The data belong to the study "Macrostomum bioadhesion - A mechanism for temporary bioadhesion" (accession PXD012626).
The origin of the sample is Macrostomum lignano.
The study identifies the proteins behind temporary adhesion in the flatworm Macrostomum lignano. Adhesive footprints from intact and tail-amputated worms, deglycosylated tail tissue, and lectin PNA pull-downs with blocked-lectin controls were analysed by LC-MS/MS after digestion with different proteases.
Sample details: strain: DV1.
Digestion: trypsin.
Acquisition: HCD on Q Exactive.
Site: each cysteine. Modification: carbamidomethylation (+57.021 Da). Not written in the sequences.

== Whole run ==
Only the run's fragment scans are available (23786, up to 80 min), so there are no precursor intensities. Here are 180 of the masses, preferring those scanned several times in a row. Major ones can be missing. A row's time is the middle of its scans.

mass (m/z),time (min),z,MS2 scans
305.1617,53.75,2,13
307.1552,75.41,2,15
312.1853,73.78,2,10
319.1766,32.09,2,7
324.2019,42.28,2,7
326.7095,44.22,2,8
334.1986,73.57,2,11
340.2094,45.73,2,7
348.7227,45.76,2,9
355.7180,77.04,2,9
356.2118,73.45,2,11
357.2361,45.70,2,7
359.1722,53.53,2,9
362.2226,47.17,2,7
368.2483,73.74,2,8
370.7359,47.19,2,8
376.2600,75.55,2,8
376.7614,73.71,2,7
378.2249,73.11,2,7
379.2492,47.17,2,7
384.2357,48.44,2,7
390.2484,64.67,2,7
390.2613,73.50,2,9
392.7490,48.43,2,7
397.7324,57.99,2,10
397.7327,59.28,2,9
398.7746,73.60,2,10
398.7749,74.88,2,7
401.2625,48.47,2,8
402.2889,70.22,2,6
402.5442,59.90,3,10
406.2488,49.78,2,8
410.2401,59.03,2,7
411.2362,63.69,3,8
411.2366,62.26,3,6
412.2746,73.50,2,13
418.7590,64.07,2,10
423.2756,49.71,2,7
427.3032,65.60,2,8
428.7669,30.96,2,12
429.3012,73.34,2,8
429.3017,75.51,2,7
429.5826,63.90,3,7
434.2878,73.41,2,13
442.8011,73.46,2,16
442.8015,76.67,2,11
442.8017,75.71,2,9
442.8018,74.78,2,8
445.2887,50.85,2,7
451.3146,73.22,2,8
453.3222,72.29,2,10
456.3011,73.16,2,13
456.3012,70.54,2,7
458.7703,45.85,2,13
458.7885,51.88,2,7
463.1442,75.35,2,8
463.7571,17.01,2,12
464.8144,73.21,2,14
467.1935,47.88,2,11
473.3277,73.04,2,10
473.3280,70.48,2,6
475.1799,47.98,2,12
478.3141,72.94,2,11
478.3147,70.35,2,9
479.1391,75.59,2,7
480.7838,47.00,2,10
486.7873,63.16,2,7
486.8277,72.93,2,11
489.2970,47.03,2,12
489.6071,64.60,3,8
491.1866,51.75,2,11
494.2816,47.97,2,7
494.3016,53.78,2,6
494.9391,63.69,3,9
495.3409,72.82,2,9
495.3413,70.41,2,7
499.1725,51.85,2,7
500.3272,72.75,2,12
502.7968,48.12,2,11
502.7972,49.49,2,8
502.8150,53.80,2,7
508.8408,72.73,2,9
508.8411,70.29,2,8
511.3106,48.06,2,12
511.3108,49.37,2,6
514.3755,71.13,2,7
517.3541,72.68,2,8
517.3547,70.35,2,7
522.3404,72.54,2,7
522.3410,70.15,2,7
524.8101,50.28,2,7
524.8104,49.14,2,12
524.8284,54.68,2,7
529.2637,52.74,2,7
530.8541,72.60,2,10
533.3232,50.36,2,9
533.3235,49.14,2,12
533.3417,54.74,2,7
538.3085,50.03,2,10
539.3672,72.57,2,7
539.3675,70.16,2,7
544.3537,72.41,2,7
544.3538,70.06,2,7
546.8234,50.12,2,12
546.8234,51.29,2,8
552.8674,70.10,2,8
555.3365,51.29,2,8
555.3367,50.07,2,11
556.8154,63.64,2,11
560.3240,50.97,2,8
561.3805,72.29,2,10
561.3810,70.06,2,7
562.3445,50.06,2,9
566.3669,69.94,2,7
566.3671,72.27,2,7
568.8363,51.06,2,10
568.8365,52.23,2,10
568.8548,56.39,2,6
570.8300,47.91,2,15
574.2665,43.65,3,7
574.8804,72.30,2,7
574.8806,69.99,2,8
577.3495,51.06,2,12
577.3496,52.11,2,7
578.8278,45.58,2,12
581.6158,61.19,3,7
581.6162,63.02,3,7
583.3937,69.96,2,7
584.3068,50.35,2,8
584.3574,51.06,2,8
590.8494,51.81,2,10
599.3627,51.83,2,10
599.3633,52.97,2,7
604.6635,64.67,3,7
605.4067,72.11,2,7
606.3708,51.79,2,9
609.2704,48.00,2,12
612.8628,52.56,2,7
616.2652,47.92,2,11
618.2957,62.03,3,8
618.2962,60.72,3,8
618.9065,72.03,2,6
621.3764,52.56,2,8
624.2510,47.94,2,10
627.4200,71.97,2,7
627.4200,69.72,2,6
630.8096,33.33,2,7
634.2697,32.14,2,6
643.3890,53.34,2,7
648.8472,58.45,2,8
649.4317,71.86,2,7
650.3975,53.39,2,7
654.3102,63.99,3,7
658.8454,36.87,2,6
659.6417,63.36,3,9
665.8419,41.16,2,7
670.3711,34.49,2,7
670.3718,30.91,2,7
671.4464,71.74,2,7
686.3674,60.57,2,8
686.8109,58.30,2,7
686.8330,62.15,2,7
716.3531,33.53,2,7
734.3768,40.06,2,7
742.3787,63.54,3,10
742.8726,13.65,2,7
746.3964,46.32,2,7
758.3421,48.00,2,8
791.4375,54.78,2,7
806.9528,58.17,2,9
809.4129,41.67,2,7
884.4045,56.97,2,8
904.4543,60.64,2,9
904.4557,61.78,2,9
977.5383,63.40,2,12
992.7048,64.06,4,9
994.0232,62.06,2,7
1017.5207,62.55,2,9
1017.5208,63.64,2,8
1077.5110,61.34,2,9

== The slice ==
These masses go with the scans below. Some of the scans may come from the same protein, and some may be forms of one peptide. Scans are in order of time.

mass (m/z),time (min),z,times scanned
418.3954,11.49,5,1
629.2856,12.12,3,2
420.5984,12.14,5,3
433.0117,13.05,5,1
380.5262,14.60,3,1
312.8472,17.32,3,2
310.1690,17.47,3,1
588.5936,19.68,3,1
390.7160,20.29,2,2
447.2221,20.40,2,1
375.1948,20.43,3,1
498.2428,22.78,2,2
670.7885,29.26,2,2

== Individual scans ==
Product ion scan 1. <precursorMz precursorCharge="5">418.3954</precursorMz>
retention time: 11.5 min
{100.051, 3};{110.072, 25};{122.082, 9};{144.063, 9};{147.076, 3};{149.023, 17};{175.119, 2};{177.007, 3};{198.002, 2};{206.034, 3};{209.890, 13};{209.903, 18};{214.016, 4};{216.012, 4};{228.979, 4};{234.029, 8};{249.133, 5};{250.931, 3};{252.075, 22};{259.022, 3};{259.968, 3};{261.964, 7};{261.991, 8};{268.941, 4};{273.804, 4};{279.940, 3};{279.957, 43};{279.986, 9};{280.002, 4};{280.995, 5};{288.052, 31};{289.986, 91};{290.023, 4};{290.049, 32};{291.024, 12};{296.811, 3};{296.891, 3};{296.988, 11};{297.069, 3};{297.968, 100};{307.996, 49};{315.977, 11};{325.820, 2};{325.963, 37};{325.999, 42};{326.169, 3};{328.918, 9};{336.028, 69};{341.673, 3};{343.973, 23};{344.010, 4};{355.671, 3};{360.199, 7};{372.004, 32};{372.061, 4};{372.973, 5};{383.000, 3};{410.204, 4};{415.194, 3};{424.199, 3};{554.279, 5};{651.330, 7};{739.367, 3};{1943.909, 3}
Interpreted peaks:
175.119 → y1 +R
360.199 → y3 +GQ
249.133 → y4²⁺ +H
554.279 → y5 +G
651.330 → y6 +P
326.169 → y6²⁺
355.671 → b7²⁺
424.199 → b8²⁺ +H
415.194 → b8-H2O²⁺
110.072 → imm. H
Peptide: HSSGRGQHSSGSGQSPGHGQR
ID confidence: 0.90
Source protein: Hornerin (HRNR, Q86YZ3, Homo sapiens), a common contaminant

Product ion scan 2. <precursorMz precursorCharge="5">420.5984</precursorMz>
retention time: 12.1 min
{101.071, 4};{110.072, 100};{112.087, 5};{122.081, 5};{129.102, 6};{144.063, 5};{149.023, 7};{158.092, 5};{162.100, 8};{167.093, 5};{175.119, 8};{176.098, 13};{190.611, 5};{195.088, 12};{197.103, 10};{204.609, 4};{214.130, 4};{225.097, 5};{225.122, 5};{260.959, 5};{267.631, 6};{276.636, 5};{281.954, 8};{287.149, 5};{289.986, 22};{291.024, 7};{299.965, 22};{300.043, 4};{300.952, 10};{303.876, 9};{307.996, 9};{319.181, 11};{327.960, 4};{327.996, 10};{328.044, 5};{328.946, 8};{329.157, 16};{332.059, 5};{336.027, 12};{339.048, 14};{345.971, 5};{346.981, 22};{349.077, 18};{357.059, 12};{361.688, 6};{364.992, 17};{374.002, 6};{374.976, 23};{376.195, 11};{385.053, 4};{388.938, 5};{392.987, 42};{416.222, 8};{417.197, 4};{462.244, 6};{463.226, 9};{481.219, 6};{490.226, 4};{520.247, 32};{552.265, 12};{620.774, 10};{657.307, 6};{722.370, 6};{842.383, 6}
Interpreted peaks:
175.119 → y1 +R
376.195 → y4 +GSG
463.226 → y5 +S
520.247 → y6 +G
657.307 → y7 +H
329.157 → y7²⁺
842.383 → y9 +GQ
490.226 → y10²⁺ +H
620.774 → y13²⁺ +SSS
214.130 → b2 +GR
176.098 → b3²⁺ +H
204.609 → b4²⁺ +G
552.265 → b6 +SG
276.636 → b6²⁺
722.370 → b8 +LG
361.688 → b8²⁺
287.149 → b9³⁺ +H
158.092 → y1-NH3
481.219 → y10-H2O²⁺
197.103 → b2-NH3
167.093 → b3-H2O²⁺
267.631 → b6-H2O²⁺
417.197 → precursor-NH3⁵⁺
195.088 → HG internal
225.097 → HS internal
101.071 → imm. Q
110.072 → imm. H
112.087 → imm. R-NH3
Peptide: GRHGSGLGHSSSHGQHGSGSGR
ID confidence: 0.99
Source protein: Hornerin (HRNR, Q86YZ3, Homo sapiens), a common contaminant

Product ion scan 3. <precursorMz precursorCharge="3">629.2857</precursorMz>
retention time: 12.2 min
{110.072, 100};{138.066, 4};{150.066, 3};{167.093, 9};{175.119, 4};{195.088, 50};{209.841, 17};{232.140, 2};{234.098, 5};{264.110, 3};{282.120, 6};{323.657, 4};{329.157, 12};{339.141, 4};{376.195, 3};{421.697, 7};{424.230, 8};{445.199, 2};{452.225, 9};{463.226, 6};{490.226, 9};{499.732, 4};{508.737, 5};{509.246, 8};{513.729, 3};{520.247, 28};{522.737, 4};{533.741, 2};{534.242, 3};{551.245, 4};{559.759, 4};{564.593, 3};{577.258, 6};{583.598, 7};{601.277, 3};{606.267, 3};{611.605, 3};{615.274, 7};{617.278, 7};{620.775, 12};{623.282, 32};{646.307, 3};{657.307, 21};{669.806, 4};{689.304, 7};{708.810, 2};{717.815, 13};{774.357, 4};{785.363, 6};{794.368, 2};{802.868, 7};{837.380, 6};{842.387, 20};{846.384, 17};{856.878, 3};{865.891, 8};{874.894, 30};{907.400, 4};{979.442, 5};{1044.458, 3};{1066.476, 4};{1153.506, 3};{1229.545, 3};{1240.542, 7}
Relative to scan 2, the neutral mass is about 213.12 Da lighter. Shared peaks include scan 2's y4, y5, y6, y7, y7²⁺, y9, y10²⁺ and y13²⁺. Shifted by that mass: that scan's b6 to 339.141 (b4 here), b8 to 509.246 (b6 here).
Interpreted peaks:
175.119 → y1 +R
232.140 → y2 +G
376.195 → y4 +GS
463.226 → y5 +S
520.247 → y6 +G
657.307 → y7 +H
329.157 → y7²⁺
785.363 → y8 +Q
842.387 → y9 +G
421.697 → y9²⁺
979.442 → y10 +H
490.226 → y10²⁺
1066.476 → y11 +S
533.741 → y11²⁺
1153.506 → y12 +S
577.258 → y12²⁺
1240.542 → y13 +S
620.775 → y13²⁺
689.304 → y14²⁺ +H
717.815 → y15²⁺ +G
774.357 → y16²⁺ +L
802.868 → y17²⁺ +G
846.384 → y18²⁺ +S
564.593 → y18³⁺
874.894 → y19²⁺ +G
583.598 → y19³⁺
195.088 → b2 +HG
282.120 → b3 +S
339.141 → b4 +G
452.225 → b5 +L
509.246 → b6 +G
646.307 → b7 +H
323.657 → b7²⁺
907.400 → b10 +SSS
1044.458 → b11 +H
522.737 → b11²⁺
551.245 → b12²⁺ +G
1229.545 → b13 +Q
615.274 → b13²⁺
708.810 → y15-H2O²⁺
837.380 → y18-H2O²⁺
865.891 → y19-H2O²⁺
264.110 → b3-H2O
445.199 → b10-H2O²⁺
513.729 → b11-H2O²⁺
606.267 → b13-H2O²⁺
167.093 → a2
424.230 → a5
623.282 → precursor-H2O³⁺
110.072 → imm. H
534.242 → y11²⁺ isotope
Peptide: HGSGLGHSSSHGQHGSGSGR
ID confidence: 0.99
Source protein: Hornerin (HRNR, Q86YZ3, Homo sapiens), a common contaminant

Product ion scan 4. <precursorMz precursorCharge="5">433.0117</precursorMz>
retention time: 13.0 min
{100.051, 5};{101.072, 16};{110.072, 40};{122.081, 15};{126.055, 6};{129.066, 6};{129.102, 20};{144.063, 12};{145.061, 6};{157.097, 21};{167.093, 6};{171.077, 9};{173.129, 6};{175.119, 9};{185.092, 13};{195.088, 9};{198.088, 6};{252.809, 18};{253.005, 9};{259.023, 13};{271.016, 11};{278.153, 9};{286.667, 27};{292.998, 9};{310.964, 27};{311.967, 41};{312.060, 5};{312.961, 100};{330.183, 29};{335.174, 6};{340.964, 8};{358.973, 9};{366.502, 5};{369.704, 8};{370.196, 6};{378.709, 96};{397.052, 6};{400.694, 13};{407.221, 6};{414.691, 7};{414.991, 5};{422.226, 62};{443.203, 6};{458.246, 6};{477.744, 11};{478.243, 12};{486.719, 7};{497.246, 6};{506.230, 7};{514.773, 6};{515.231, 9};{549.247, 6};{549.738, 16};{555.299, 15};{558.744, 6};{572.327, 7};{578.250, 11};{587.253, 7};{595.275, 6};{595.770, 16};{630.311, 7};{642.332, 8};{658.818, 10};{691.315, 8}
Interpreted peaks:
175.119 → y1 +R
572.327 → y5
286.667 → y5²⁺
330.183 → y6²⁺ +S
378.709 → y7²⁺ +P
252.809 → y7³⁺
422.226 → y8²⁺ +S
630.311 → y13²⁺
658.818 → y14²⁺ +G
595.770 → b13²⁺
458.246 → y4-NH3
555.299 → y5-NH3
278.153 → y5-NH3²⁺
642.332 → y6-NH3
369.704 → y7-H2O²⁺
370.196 → y7-NH3²⁺
477.744 → y9-NH3²⁺
198.088 → b2-H2O
691.315 → b7-NH3
414.691 → b8-NH3²⁺
443.203 → b9-NH3²⁺
486.719 → b10-NH3²⁺
515.231 → b11-NH3²⁺
558.744 → b12-NH3²⁺
587.253 → b13-NH3²⁺
101.072 → a1
145.061 → GS internal
157.097 → SP-CO internal
167.093 → GH-CO internal
185.092 → SP internal
195.088 → GH internal
110.072 → imm. H
478.243 → y9-NH3²⁺ isotope
Peptide: QSLGHGQHGSGSGQSPSPSRGR
ID confidence: 0.90
Source protein: Hornerin (HRNR, Q86YZ3, Homo sapiens), a common contaminant

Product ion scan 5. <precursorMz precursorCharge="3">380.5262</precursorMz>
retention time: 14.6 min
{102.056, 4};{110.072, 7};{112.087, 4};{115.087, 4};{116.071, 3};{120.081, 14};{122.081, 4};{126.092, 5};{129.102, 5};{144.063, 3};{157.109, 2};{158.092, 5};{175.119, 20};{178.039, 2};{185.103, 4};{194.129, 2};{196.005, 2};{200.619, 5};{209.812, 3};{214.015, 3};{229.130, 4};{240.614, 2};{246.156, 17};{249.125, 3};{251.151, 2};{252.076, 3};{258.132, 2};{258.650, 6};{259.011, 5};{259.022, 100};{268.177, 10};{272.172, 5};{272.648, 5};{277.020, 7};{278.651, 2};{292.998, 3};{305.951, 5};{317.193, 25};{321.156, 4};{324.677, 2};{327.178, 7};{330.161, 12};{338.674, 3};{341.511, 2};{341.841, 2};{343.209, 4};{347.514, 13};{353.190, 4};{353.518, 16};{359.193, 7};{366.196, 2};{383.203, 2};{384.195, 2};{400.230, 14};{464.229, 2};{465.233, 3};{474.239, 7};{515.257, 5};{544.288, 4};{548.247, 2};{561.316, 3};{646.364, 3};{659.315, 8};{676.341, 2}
Interpreted peaks:
175.119 → y1 +R
246.156 → y2 +A
317.193 → y3 +A
464.229 → y4 +M(ox)
561.316 → b4
676.341 → b5 +D
338.674 → b5²⁺
157.109 → y1-H2O
158.092 → y1-NH3
229.130 → y2-NH3
400.230 → y4-CH4SO
515.257 → y5-CH4SO
268.177 → b2-NH3
544.288 → b4-NH3
272.648 → b4-NH3²⁺
659.315 → b5-NH3
330.161 → b5-NH3²⁺
359.193 → precursor-CH4SO³⁺
548.247 → RFED internal
102.056 → imm. E
112.087 → imm. R-NH3
120.081 → imm. F
Peptide: KRFEDM(ox)AAR
ID confidence: 0.99
Source protein: G_PROTEIN_RECEP_F3_4 domain-containing protein (A0A1I8IAE5)

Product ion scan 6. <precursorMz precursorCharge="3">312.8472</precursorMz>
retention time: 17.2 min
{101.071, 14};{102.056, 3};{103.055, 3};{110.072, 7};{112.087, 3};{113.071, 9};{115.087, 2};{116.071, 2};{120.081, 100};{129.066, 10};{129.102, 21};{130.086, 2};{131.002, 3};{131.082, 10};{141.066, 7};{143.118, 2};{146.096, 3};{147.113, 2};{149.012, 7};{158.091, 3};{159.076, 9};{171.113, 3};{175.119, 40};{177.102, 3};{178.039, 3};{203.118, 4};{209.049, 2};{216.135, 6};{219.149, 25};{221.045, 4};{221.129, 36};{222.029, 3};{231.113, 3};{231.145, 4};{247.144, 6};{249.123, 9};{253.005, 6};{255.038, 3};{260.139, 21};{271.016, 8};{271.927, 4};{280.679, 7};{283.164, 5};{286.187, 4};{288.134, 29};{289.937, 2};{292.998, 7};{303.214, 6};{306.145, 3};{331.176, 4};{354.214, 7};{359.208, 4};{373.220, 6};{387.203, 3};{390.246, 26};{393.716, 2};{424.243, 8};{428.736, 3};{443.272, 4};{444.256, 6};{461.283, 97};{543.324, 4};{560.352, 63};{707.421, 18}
Interpreted peaks:
175.119 → y1 +R
303.214 → y2 +K
390.246 → y3 +S
461.283 → y4 +A
231.145 → y4²⁺
560.352 → y5 +V
280.679 → y5²⁺
707.421 → y6 +F
354.214 → y6²⁺
129.066 → b2 +AG
158.091 → y1-NH3
286.187 → y2-NH3
373.220 → y3-NH3
443.272 → y4-H2O
444.256 → y4-NH3
543.324 → y5-NH3
424.243 → y8-H2O²⁺
101.071 → a2
131.082 → GT-CO internal
141.066 → GT-H2O internal
143.118 → VA-CO internal
159.076 → GT internal
171.113 → VA internal
216.135 → SK internal
219.149 → FV-CO internal
221.129 → TF-CO internal
231.113 → TF-H2O internal
247.144 → FV internal
249.123 → TF internal
288.134 → GTF-H2O internal
306.145 → GTF internal
112.087 → imm. R-NH3
120.081 → imm. F
Peptide: AGTFVASKR
ID confidence: 0.99
Source protein: G_PROTEIN_RECEP_F3_4 domain-containing protein (A0A1I8IAE5)

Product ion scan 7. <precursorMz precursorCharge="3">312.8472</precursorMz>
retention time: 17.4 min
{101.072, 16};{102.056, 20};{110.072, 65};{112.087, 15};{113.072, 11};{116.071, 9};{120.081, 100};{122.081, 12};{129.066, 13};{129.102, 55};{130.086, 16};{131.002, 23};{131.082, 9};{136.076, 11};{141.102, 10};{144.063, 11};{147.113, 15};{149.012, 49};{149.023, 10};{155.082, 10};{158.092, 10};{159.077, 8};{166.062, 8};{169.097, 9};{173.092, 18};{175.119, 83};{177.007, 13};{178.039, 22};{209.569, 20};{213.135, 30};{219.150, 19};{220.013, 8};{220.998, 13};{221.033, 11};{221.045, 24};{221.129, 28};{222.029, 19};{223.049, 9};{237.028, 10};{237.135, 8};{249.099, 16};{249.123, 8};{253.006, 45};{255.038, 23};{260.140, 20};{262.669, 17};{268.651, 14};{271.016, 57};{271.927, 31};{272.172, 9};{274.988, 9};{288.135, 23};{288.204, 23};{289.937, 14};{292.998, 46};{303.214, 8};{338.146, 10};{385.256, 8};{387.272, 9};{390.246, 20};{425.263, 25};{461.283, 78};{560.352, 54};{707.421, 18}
Same precursor as scan 6 and at about the same time. Recurring here: that scan's b2, y1, y2, y3, y4, y5 and y6.
Interpreted peaks:
175.119 → y1 +R
303.214 → y2 +K
390.246 → y3 +S
461.283 → y4 +A
560.352 → y5 +V
707.421 → y6 +F
129.066 → b2 +AG
158.092 → y1-NH3
101.072 → a2
112.087 → imm. R-NH3
120.081 → imm. F
Peptide: AGTFVASKR
ID confidence: 0.99
Source protein: G_PROTEIN_RECEP_F3_4 domain-containing protein (A0A1I8IAE5)

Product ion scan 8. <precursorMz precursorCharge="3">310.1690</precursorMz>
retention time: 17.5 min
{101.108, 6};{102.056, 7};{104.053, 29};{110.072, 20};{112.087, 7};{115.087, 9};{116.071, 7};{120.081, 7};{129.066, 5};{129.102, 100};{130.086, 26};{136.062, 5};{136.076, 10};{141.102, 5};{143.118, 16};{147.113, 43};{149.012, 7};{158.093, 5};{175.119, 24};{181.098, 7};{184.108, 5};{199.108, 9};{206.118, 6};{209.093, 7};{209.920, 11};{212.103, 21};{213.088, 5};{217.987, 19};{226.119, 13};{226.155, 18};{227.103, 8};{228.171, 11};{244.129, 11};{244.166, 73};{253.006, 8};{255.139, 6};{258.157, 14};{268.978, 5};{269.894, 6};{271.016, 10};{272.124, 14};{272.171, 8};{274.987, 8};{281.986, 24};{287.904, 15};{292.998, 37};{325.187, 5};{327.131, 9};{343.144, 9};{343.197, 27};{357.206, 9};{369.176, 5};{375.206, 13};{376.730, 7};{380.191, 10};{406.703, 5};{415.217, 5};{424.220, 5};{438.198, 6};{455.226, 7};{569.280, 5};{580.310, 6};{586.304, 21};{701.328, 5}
Interpreted peaks:
147.113 → y1 +K
244.166 → y2 +P
375.206 → y3 +M
586.304 → y5 +PN
701.328 → y6 +D
415.217 → y7²⁺ +K
228.171 → b2 +VK
343.197 → b3 +D
129.102 → y1-H2O
130.086 → y1-NH3
226.155 → y2-H2O
569.280 → y5-NH3
406.703 → y7-NH3²⁺
325.187 → b3-H2O
327.131 → DPN internal
343.144 → PNM internal
455.226 → KDPN internal
101.108 → imm. K
104.053 → imm. M
Peptide: VKDPNMPK
ID confidence: 0.99
Source protein: G_PROTEIN_RECEP_F3_4 domain-containing protein (A0A1I8IAE5)

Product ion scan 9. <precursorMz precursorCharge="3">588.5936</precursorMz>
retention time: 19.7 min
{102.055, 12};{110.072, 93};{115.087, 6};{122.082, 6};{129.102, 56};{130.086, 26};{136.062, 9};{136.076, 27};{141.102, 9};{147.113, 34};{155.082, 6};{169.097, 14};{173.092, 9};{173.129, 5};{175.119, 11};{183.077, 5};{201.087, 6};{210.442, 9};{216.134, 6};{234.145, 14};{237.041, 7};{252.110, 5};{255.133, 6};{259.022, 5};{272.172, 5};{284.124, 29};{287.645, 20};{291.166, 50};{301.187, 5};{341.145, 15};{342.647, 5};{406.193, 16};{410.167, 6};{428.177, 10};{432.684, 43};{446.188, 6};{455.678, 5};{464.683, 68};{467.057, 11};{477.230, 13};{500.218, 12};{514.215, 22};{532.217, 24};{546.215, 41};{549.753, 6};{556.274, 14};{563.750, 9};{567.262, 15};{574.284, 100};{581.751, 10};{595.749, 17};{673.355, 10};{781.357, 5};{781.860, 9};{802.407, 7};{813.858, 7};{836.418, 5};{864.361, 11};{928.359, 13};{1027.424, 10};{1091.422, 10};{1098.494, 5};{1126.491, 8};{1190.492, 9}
Interpreted peaks:
147.113 → y1 +K
234.145 → y2 +S
291.166 → y3 +G
406.193 → y4 +D
477.230 → y5 +A
574.284 → y6 +P
287.645 → y6²⁺
673.355 → y7 +V
836.418 → y8 +Y
813.858 → y14²⁺
252.110 → b2 +HN
342.647 → b5²⁺ +REM(ox)
928.359 → b7 +ED
464.683 → b7²⁺
1091.422 → b8 +Y
546.215 → b8²⁺
1190.492 → b9 +V
595.749 → b9²⁺
129.102 → y1-H2O
130.086 → y1-NH3
216.134 → y2-H2O
556.274 → y6-H2O
781.860 → y14-CH4SO²⁺
864.361 → b7-CH4SO
455.678 → b7-H2O²⁺
1027.424 → b8-CH4SO
1126.491 → b9-CH4SO
567.262 → precursor-CH4SO³⁺
141.102 → PA-CO internal
169.097 → PA internal
284.124 → PAD internal
341.145 → PADG internal
428.177 → PADGS internal
102.055 → imm. E
110.072 → imm. H
136.076 → imm. Y
Peptide: HNREM(ox)EDYVPADGSK
ID confidence: 0.99
Source protein: G_PROTEIN_RECEP_F3_4 domain-containing protein (A0A1I8IAE5)

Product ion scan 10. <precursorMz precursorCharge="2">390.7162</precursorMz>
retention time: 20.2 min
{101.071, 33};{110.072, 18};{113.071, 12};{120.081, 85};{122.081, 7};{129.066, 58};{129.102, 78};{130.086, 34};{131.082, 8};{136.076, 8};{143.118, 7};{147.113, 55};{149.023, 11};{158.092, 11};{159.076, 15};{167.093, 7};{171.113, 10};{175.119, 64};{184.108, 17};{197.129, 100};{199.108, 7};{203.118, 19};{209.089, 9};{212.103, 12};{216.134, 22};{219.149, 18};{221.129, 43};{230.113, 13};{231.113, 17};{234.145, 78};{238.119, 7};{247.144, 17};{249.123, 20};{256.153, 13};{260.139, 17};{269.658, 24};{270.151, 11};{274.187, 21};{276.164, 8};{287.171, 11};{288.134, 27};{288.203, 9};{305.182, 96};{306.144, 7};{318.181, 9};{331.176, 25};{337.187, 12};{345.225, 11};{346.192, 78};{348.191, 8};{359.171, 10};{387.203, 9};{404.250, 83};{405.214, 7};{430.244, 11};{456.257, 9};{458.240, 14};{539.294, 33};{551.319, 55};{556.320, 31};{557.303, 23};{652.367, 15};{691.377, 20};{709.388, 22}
Against scan 6, the neutral mass is about 156.10 Da lighter. Shared peaks include scan 6's b2. Moved by the same mass: that scan's y2 to 147.113 (y1 here), y3 to 234.145 (y2 here), y4 to 305.182 (y3 here), y5 to 404.250 (y4 here), y6 to 551.319 (y5 here).
Interpreted peaks:
147.113 → y1 +K
234.145 → y2 +S
305.182 → y3 +A
404.250 → y4 +V
551.319 → y5 +F
276.164 → y5²⁺
652.367 → y6 +T
709.388 → y7 +G
129.066 → b2 +AG
230.113 → b3 +T
129.102 → y1-H2O
130.086 → y1-NH3
216.134 → y2-H2O
287.171 → y3-H2O
691.377 → y7-H2O
346.192 → y7-H2O²⁺
212.103 → b3-H2O
359.171 → b4-H2O
458.240 → b5-H2O
101.071 → a2
131.082 → GT-CO internal
143.118 → VA-CO internal
159.076 → GT internal
171.113 → VA internal
219.149 → FV-CO internal
221.129 → TF-CO internal
231.113 → TF-H2O internal
247.144 → FV internal
249.123 → TF internal
288.134 → GTF-H2O internal
306.144 → GTF internal
318.181 → FVA internal
348.191 → TFV internal
405.214 → GTFV internal
120.081 → imm. F
Peptide: AGTFVASK
ID confidence: 0.99
Source protein: G_PROTEIN_RECEP_F3_4 domain-containing protein (A0A1I8IAE5)

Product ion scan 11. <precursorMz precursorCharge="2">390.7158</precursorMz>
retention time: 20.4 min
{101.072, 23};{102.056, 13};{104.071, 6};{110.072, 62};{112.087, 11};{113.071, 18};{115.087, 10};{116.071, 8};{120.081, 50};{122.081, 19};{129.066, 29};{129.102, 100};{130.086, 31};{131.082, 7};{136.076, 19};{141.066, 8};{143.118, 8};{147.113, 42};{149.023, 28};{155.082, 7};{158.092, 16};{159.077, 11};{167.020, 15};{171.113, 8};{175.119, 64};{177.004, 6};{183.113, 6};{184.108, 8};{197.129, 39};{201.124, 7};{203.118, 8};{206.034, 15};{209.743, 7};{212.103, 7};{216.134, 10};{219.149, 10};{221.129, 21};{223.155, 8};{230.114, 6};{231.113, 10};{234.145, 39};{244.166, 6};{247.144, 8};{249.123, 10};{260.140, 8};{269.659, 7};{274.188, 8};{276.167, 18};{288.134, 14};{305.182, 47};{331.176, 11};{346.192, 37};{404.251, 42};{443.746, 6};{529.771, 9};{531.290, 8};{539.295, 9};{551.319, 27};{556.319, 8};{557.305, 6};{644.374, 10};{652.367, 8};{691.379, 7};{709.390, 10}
Same precursor as scan 10 and at about the same time. The peaks in common include that scan's y1, y2, y3, y4, y5, y5²⁺, y6 and y7.
Interpreted peaks:
147.113 → y1 +K
234.145 → y2 +S
305.182 → y3 +A
404.251 → y4 +V
551.319 → y5 +F
276.167 → y5²⁺
652.367 → y6 +T
709.390 → y7 +G
129.066 → b2 +AG
230.114 → b3 +T
129.102 → y1-H2O
130.086 → y1-NH3
216.134 → y2-H2O
691.379 → y7-H2O
346.192 → y7-H2O²⁺
212.103 → b3-H2O
101.072 → a2
120.081 → imm. F
Peptide: AGTFVASK
ID confidence: 0.99
Source protein: G_PROTEIN_RECEP_F3_4 domain-containing protein (A0A1I8IAE5)

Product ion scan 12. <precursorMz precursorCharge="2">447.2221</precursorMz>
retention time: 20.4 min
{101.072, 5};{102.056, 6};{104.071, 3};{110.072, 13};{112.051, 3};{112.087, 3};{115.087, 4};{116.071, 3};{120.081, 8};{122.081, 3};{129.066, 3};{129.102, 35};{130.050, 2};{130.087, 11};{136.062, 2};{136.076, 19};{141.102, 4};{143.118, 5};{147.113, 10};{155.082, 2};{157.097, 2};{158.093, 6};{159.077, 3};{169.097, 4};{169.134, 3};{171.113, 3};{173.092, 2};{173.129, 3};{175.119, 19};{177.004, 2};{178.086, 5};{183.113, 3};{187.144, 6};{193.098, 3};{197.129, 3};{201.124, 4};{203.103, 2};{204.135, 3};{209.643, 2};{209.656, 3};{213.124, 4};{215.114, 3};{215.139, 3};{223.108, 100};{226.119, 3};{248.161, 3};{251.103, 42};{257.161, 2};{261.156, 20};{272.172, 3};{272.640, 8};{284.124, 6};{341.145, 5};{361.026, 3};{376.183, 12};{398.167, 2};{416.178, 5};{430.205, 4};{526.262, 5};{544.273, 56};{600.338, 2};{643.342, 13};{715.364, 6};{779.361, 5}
Interpreted peaks:
147.113 → y1 +K
204.135 → y2 +G
261.156 → y3 +G
376.183 → y4 +D
544.273 → y6 +PA
272.640 → y6²⁺
643.342 → y7 +V
251.103 → b2 +SY
129.102 → y1-H2O
130.087 → y1-NH3
526.262 → y6-H2O
223.108 → a2
141.102 → PA-CO internal
169.097 → PA internal
169.134 → VP-CO internal
197.129 → VP internal
284.124 → PAD internal
341.145 → PADG internal
398.167 → PADGG internal
136.076 → imm. Y
Peptide: SYVPADGGK
ID confidence: 0.99
Source protein: a variant or close relative of G_PROTEIN_RECEP_F3_4 domain-containing protein (A0A1I8IAE5)

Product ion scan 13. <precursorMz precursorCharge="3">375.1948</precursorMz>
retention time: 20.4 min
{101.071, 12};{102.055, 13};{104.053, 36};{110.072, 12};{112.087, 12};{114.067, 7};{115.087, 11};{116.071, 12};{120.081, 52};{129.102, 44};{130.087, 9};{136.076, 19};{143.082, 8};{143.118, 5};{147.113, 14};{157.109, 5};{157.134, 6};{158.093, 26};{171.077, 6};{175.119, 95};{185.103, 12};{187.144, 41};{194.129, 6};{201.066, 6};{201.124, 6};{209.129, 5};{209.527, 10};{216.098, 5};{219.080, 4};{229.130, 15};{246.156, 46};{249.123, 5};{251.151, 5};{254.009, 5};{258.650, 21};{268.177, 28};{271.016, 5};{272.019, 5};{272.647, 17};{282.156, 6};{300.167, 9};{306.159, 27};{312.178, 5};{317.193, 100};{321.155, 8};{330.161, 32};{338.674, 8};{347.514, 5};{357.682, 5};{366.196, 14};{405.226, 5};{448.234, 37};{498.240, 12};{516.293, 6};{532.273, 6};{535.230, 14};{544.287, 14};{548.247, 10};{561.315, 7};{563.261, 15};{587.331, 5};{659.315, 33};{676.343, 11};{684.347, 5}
Against scan 5, the neutral mass is about 15.99 Da lighter. Recurring here: scan 5's b4, b5, b5²⁺, y1, y2 and y3. Moved by the same mass: that scan's y4 to 448.234.
Interpreted peaks:
175.119 → y1 +R
246.156 → y2 +A
317.193 → y3 +A
448.234 → y4 +M
563.261 → y5 +D
498.240 → y8²⁺ +RFE
561.315 → b4
676.343 → b5 +D
338.674 → b5²⁺
157.109 → y1-H2O
158.093 → y1-NH3
229.130 → y2-NH3
300.167 → y3-NH3
268.177 → b2-NH3
544.287 → b4-NH3
272.647 → b4-NH3²⁺
659.315 → b5-NH3
330.161 → b5-NH3²⁺
115.087 → AA-CO internal
143.082 → AA internal
548.247 → RFED internal
102.055 → imm. E
104.053 → imm. M
112.087 → imm. R-NH3
120.081 → imm. F
Peptide: KRFEDMAAR
ID confidence: 0.99
Source protein: G_PROTEIN_RECEP_F3_4 domain-containing protein (A0A1I8IAE5)

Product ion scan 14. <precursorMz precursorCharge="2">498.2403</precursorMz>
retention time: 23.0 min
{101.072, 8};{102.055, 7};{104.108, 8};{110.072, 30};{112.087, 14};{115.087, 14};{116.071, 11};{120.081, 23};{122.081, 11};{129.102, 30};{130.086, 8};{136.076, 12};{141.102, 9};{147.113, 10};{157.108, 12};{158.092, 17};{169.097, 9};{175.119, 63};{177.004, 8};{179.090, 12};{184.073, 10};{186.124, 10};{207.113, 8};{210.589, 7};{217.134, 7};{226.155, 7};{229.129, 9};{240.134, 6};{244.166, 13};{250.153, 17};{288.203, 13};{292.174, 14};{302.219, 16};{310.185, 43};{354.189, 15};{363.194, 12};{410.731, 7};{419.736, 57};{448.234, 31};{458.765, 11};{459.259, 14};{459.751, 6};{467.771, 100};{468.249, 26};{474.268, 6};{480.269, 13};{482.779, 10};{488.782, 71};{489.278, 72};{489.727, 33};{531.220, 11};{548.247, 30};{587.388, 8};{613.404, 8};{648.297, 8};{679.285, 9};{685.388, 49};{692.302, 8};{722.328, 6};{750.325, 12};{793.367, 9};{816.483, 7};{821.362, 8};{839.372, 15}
Against scan 13, this peptide measures about 128.10 Da lighter. The peaks in common include scan 13's y1 and y4. Shifted by that mass: that scan's b5 to 548.247 (b4 here).
Interpreted peaks:
175.119 → y1 +R
448.234 → y4 +MAA
692.302 → y6 +ED
839.372 → y7 +F
548.247 → b4
679.285 → b5 +M
750.325 → b6 +A
821.362 → b7 +A
157.108 → y1-H2O
158.092 → y1-NH3
229.129 → y2-NH3
531.220 → b4-NH3
722.328 → a6
793.367 → a7
489.727 → precursor-NH3²⁺
102.055 → imm. E
112.087 → imm. R-NH3
120.081 → imm. F
Peptide: RFEDMAAR
ID confidence: 0.99
Source protein: G_PROTEIN_RECEP_F3_4 domain-containing protein (A0A1I8IAE5)

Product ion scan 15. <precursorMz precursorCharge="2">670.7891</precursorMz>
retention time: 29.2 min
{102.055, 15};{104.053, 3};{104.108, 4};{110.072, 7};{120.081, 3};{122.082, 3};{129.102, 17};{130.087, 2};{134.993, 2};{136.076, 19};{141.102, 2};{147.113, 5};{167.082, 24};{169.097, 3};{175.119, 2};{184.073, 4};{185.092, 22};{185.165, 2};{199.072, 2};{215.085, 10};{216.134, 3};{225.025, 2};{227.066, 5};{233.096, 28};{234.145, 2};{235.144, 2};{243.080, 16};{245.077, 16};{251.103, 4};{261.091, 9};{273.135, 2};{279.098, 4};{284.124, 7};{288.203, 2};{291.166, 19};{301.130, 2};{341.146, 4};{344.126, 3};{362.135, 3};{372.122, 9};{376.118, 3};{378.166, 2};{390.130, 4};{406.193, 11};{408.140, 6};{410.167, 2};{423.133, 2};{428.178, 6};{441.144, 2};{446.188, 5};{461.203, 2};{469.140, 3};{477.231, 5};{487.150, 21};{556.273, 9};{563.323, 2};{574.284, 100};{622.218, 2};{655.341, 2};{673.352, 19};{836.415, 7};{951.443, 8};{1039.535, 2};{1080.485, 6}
Against scan 9, the neutral mass is about 423.20 Da lighter. Recurring here: that scan's y1, y2, y3, y4, y5, y6, y7 and y8.
Interpreted peaks:
147.113 → y1 +K
234.145 → y2 +S
291.166 → y3 +G
406.193 → y4 +D
477.231 → y5 +A
574.284 → y6 +P
673.352 → y7 +V
836.415 → y8 +Y
951.443 → y9 +D
1080.485 → y10 +E
261.091 → b2 +EM
390.130 → b3 +E
129.102 → y1-H2O
130.087 → y1-NH3
216.134 → y2-H2O
556.273 → y6-H2O
655.341 → y7-H2O
243.080 → b2-H2O
372.122 → b3-H2O
487.150 → b4-H2O
102.055 → a1
233.096 → a2
362.135 → a3
141.102 → PA-CO internal
169.097 → PA internal
227.066 → ED-H2O internal
245.077 → ED internal
251.103 → DY-CO internal
279.098 → DY internal
284.124 → PAD internal
341.146 → PADG internal
376.118 → MED internal
378.166 → DYV internal
408.140 → EDY internal
428.178 → PADGS internal
104.053 → imm. M
136.076 → imm. Y
Peptide: EMEDYVPADGSK
ID confidence: 0.99
Source protein: G_PROTEIN_RECEP_F3_4 domain-containing protein (A0A1I8IAE5)

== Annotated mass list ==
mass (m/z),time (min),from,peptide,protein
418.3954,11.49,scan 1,HSSGRGQHSSGSGQSPGHGQR,"HRNR of Homo sapiens, a contaminant"
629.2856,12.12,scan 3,HGSGLGHSSSHGQHGSGSGR,"HRNR of Homo sapiens, a contaminant"
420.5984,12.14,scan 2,GRHGSGLGHSSSHGQHGSGSGR,"HRNR of Homo sapiens, a contaminant"
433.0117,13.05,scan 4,QSLGHGQHGSGSGQSPSPSRGR,"HRNR of Homo sapiens, a contaminant"
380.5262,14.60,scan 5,KRFEDM(ox)AAR,G_PROTEIN_RECEP_F3_4 domain-containing protein (A0A1I8IAE5)
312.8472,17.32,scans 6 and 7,AGTFVASKR,G_PROTEIN_RECEP_F3_4 domain-containing protein (A0A1I8IAE5)
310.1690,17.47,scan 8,VKDPNMPK,G_PROTEIN_RECEP_F3_4 domain-containing protein (A0A1I8IAE5)
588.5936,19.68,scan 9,HNREM(ox)EDYVPADGSK,G_PROTEIN_RECEP_F3_4 domain-containing protein (A0A1I8IAE5)
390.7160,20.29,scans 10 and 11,AGTFVASK,G_PROTEIN_RECEP_F3_4 domain-containing protein (A0A1I8IAE5)
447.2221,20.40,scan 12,SYVPADGGK,a variant or close relative of G_PROTEIN_RECEP_F3_4 domain-containing protein (A0A1I8IAE5)
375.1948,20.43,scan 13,KRFEDMAAR,G_PROTEIN_RECEP_F3_4 domain-containing protein (A0A1I8IAE5)
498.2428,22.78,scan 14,RFEDMAAR,G_PROTEIN_RECEP_F3_4 domain-containing protein (A0A1I8IAE5)
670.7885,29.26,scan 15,EMEDYVPADGSK,G_PROTEIN_RECEP_F3_4 domain-containing protein (A0A1I8IAE5)

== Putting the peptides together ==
- Scans 1, 2, 3 and 4: 4 peptides of Hornerin (HRNR, Q86YZ3, Homo sapiens), a common contaminant. These scans cover residues 409-429, 992-1013 and 1246-1267 of its 2850 residues.
- Scans 5, 6, 7, 8, 9, 10, 11, 12, 13, 14 and 15: 8 peptides of G_PROTEIN_RECEP_F3_4 domain-containing protein (A0A1I8IAE5) or of its close relatives.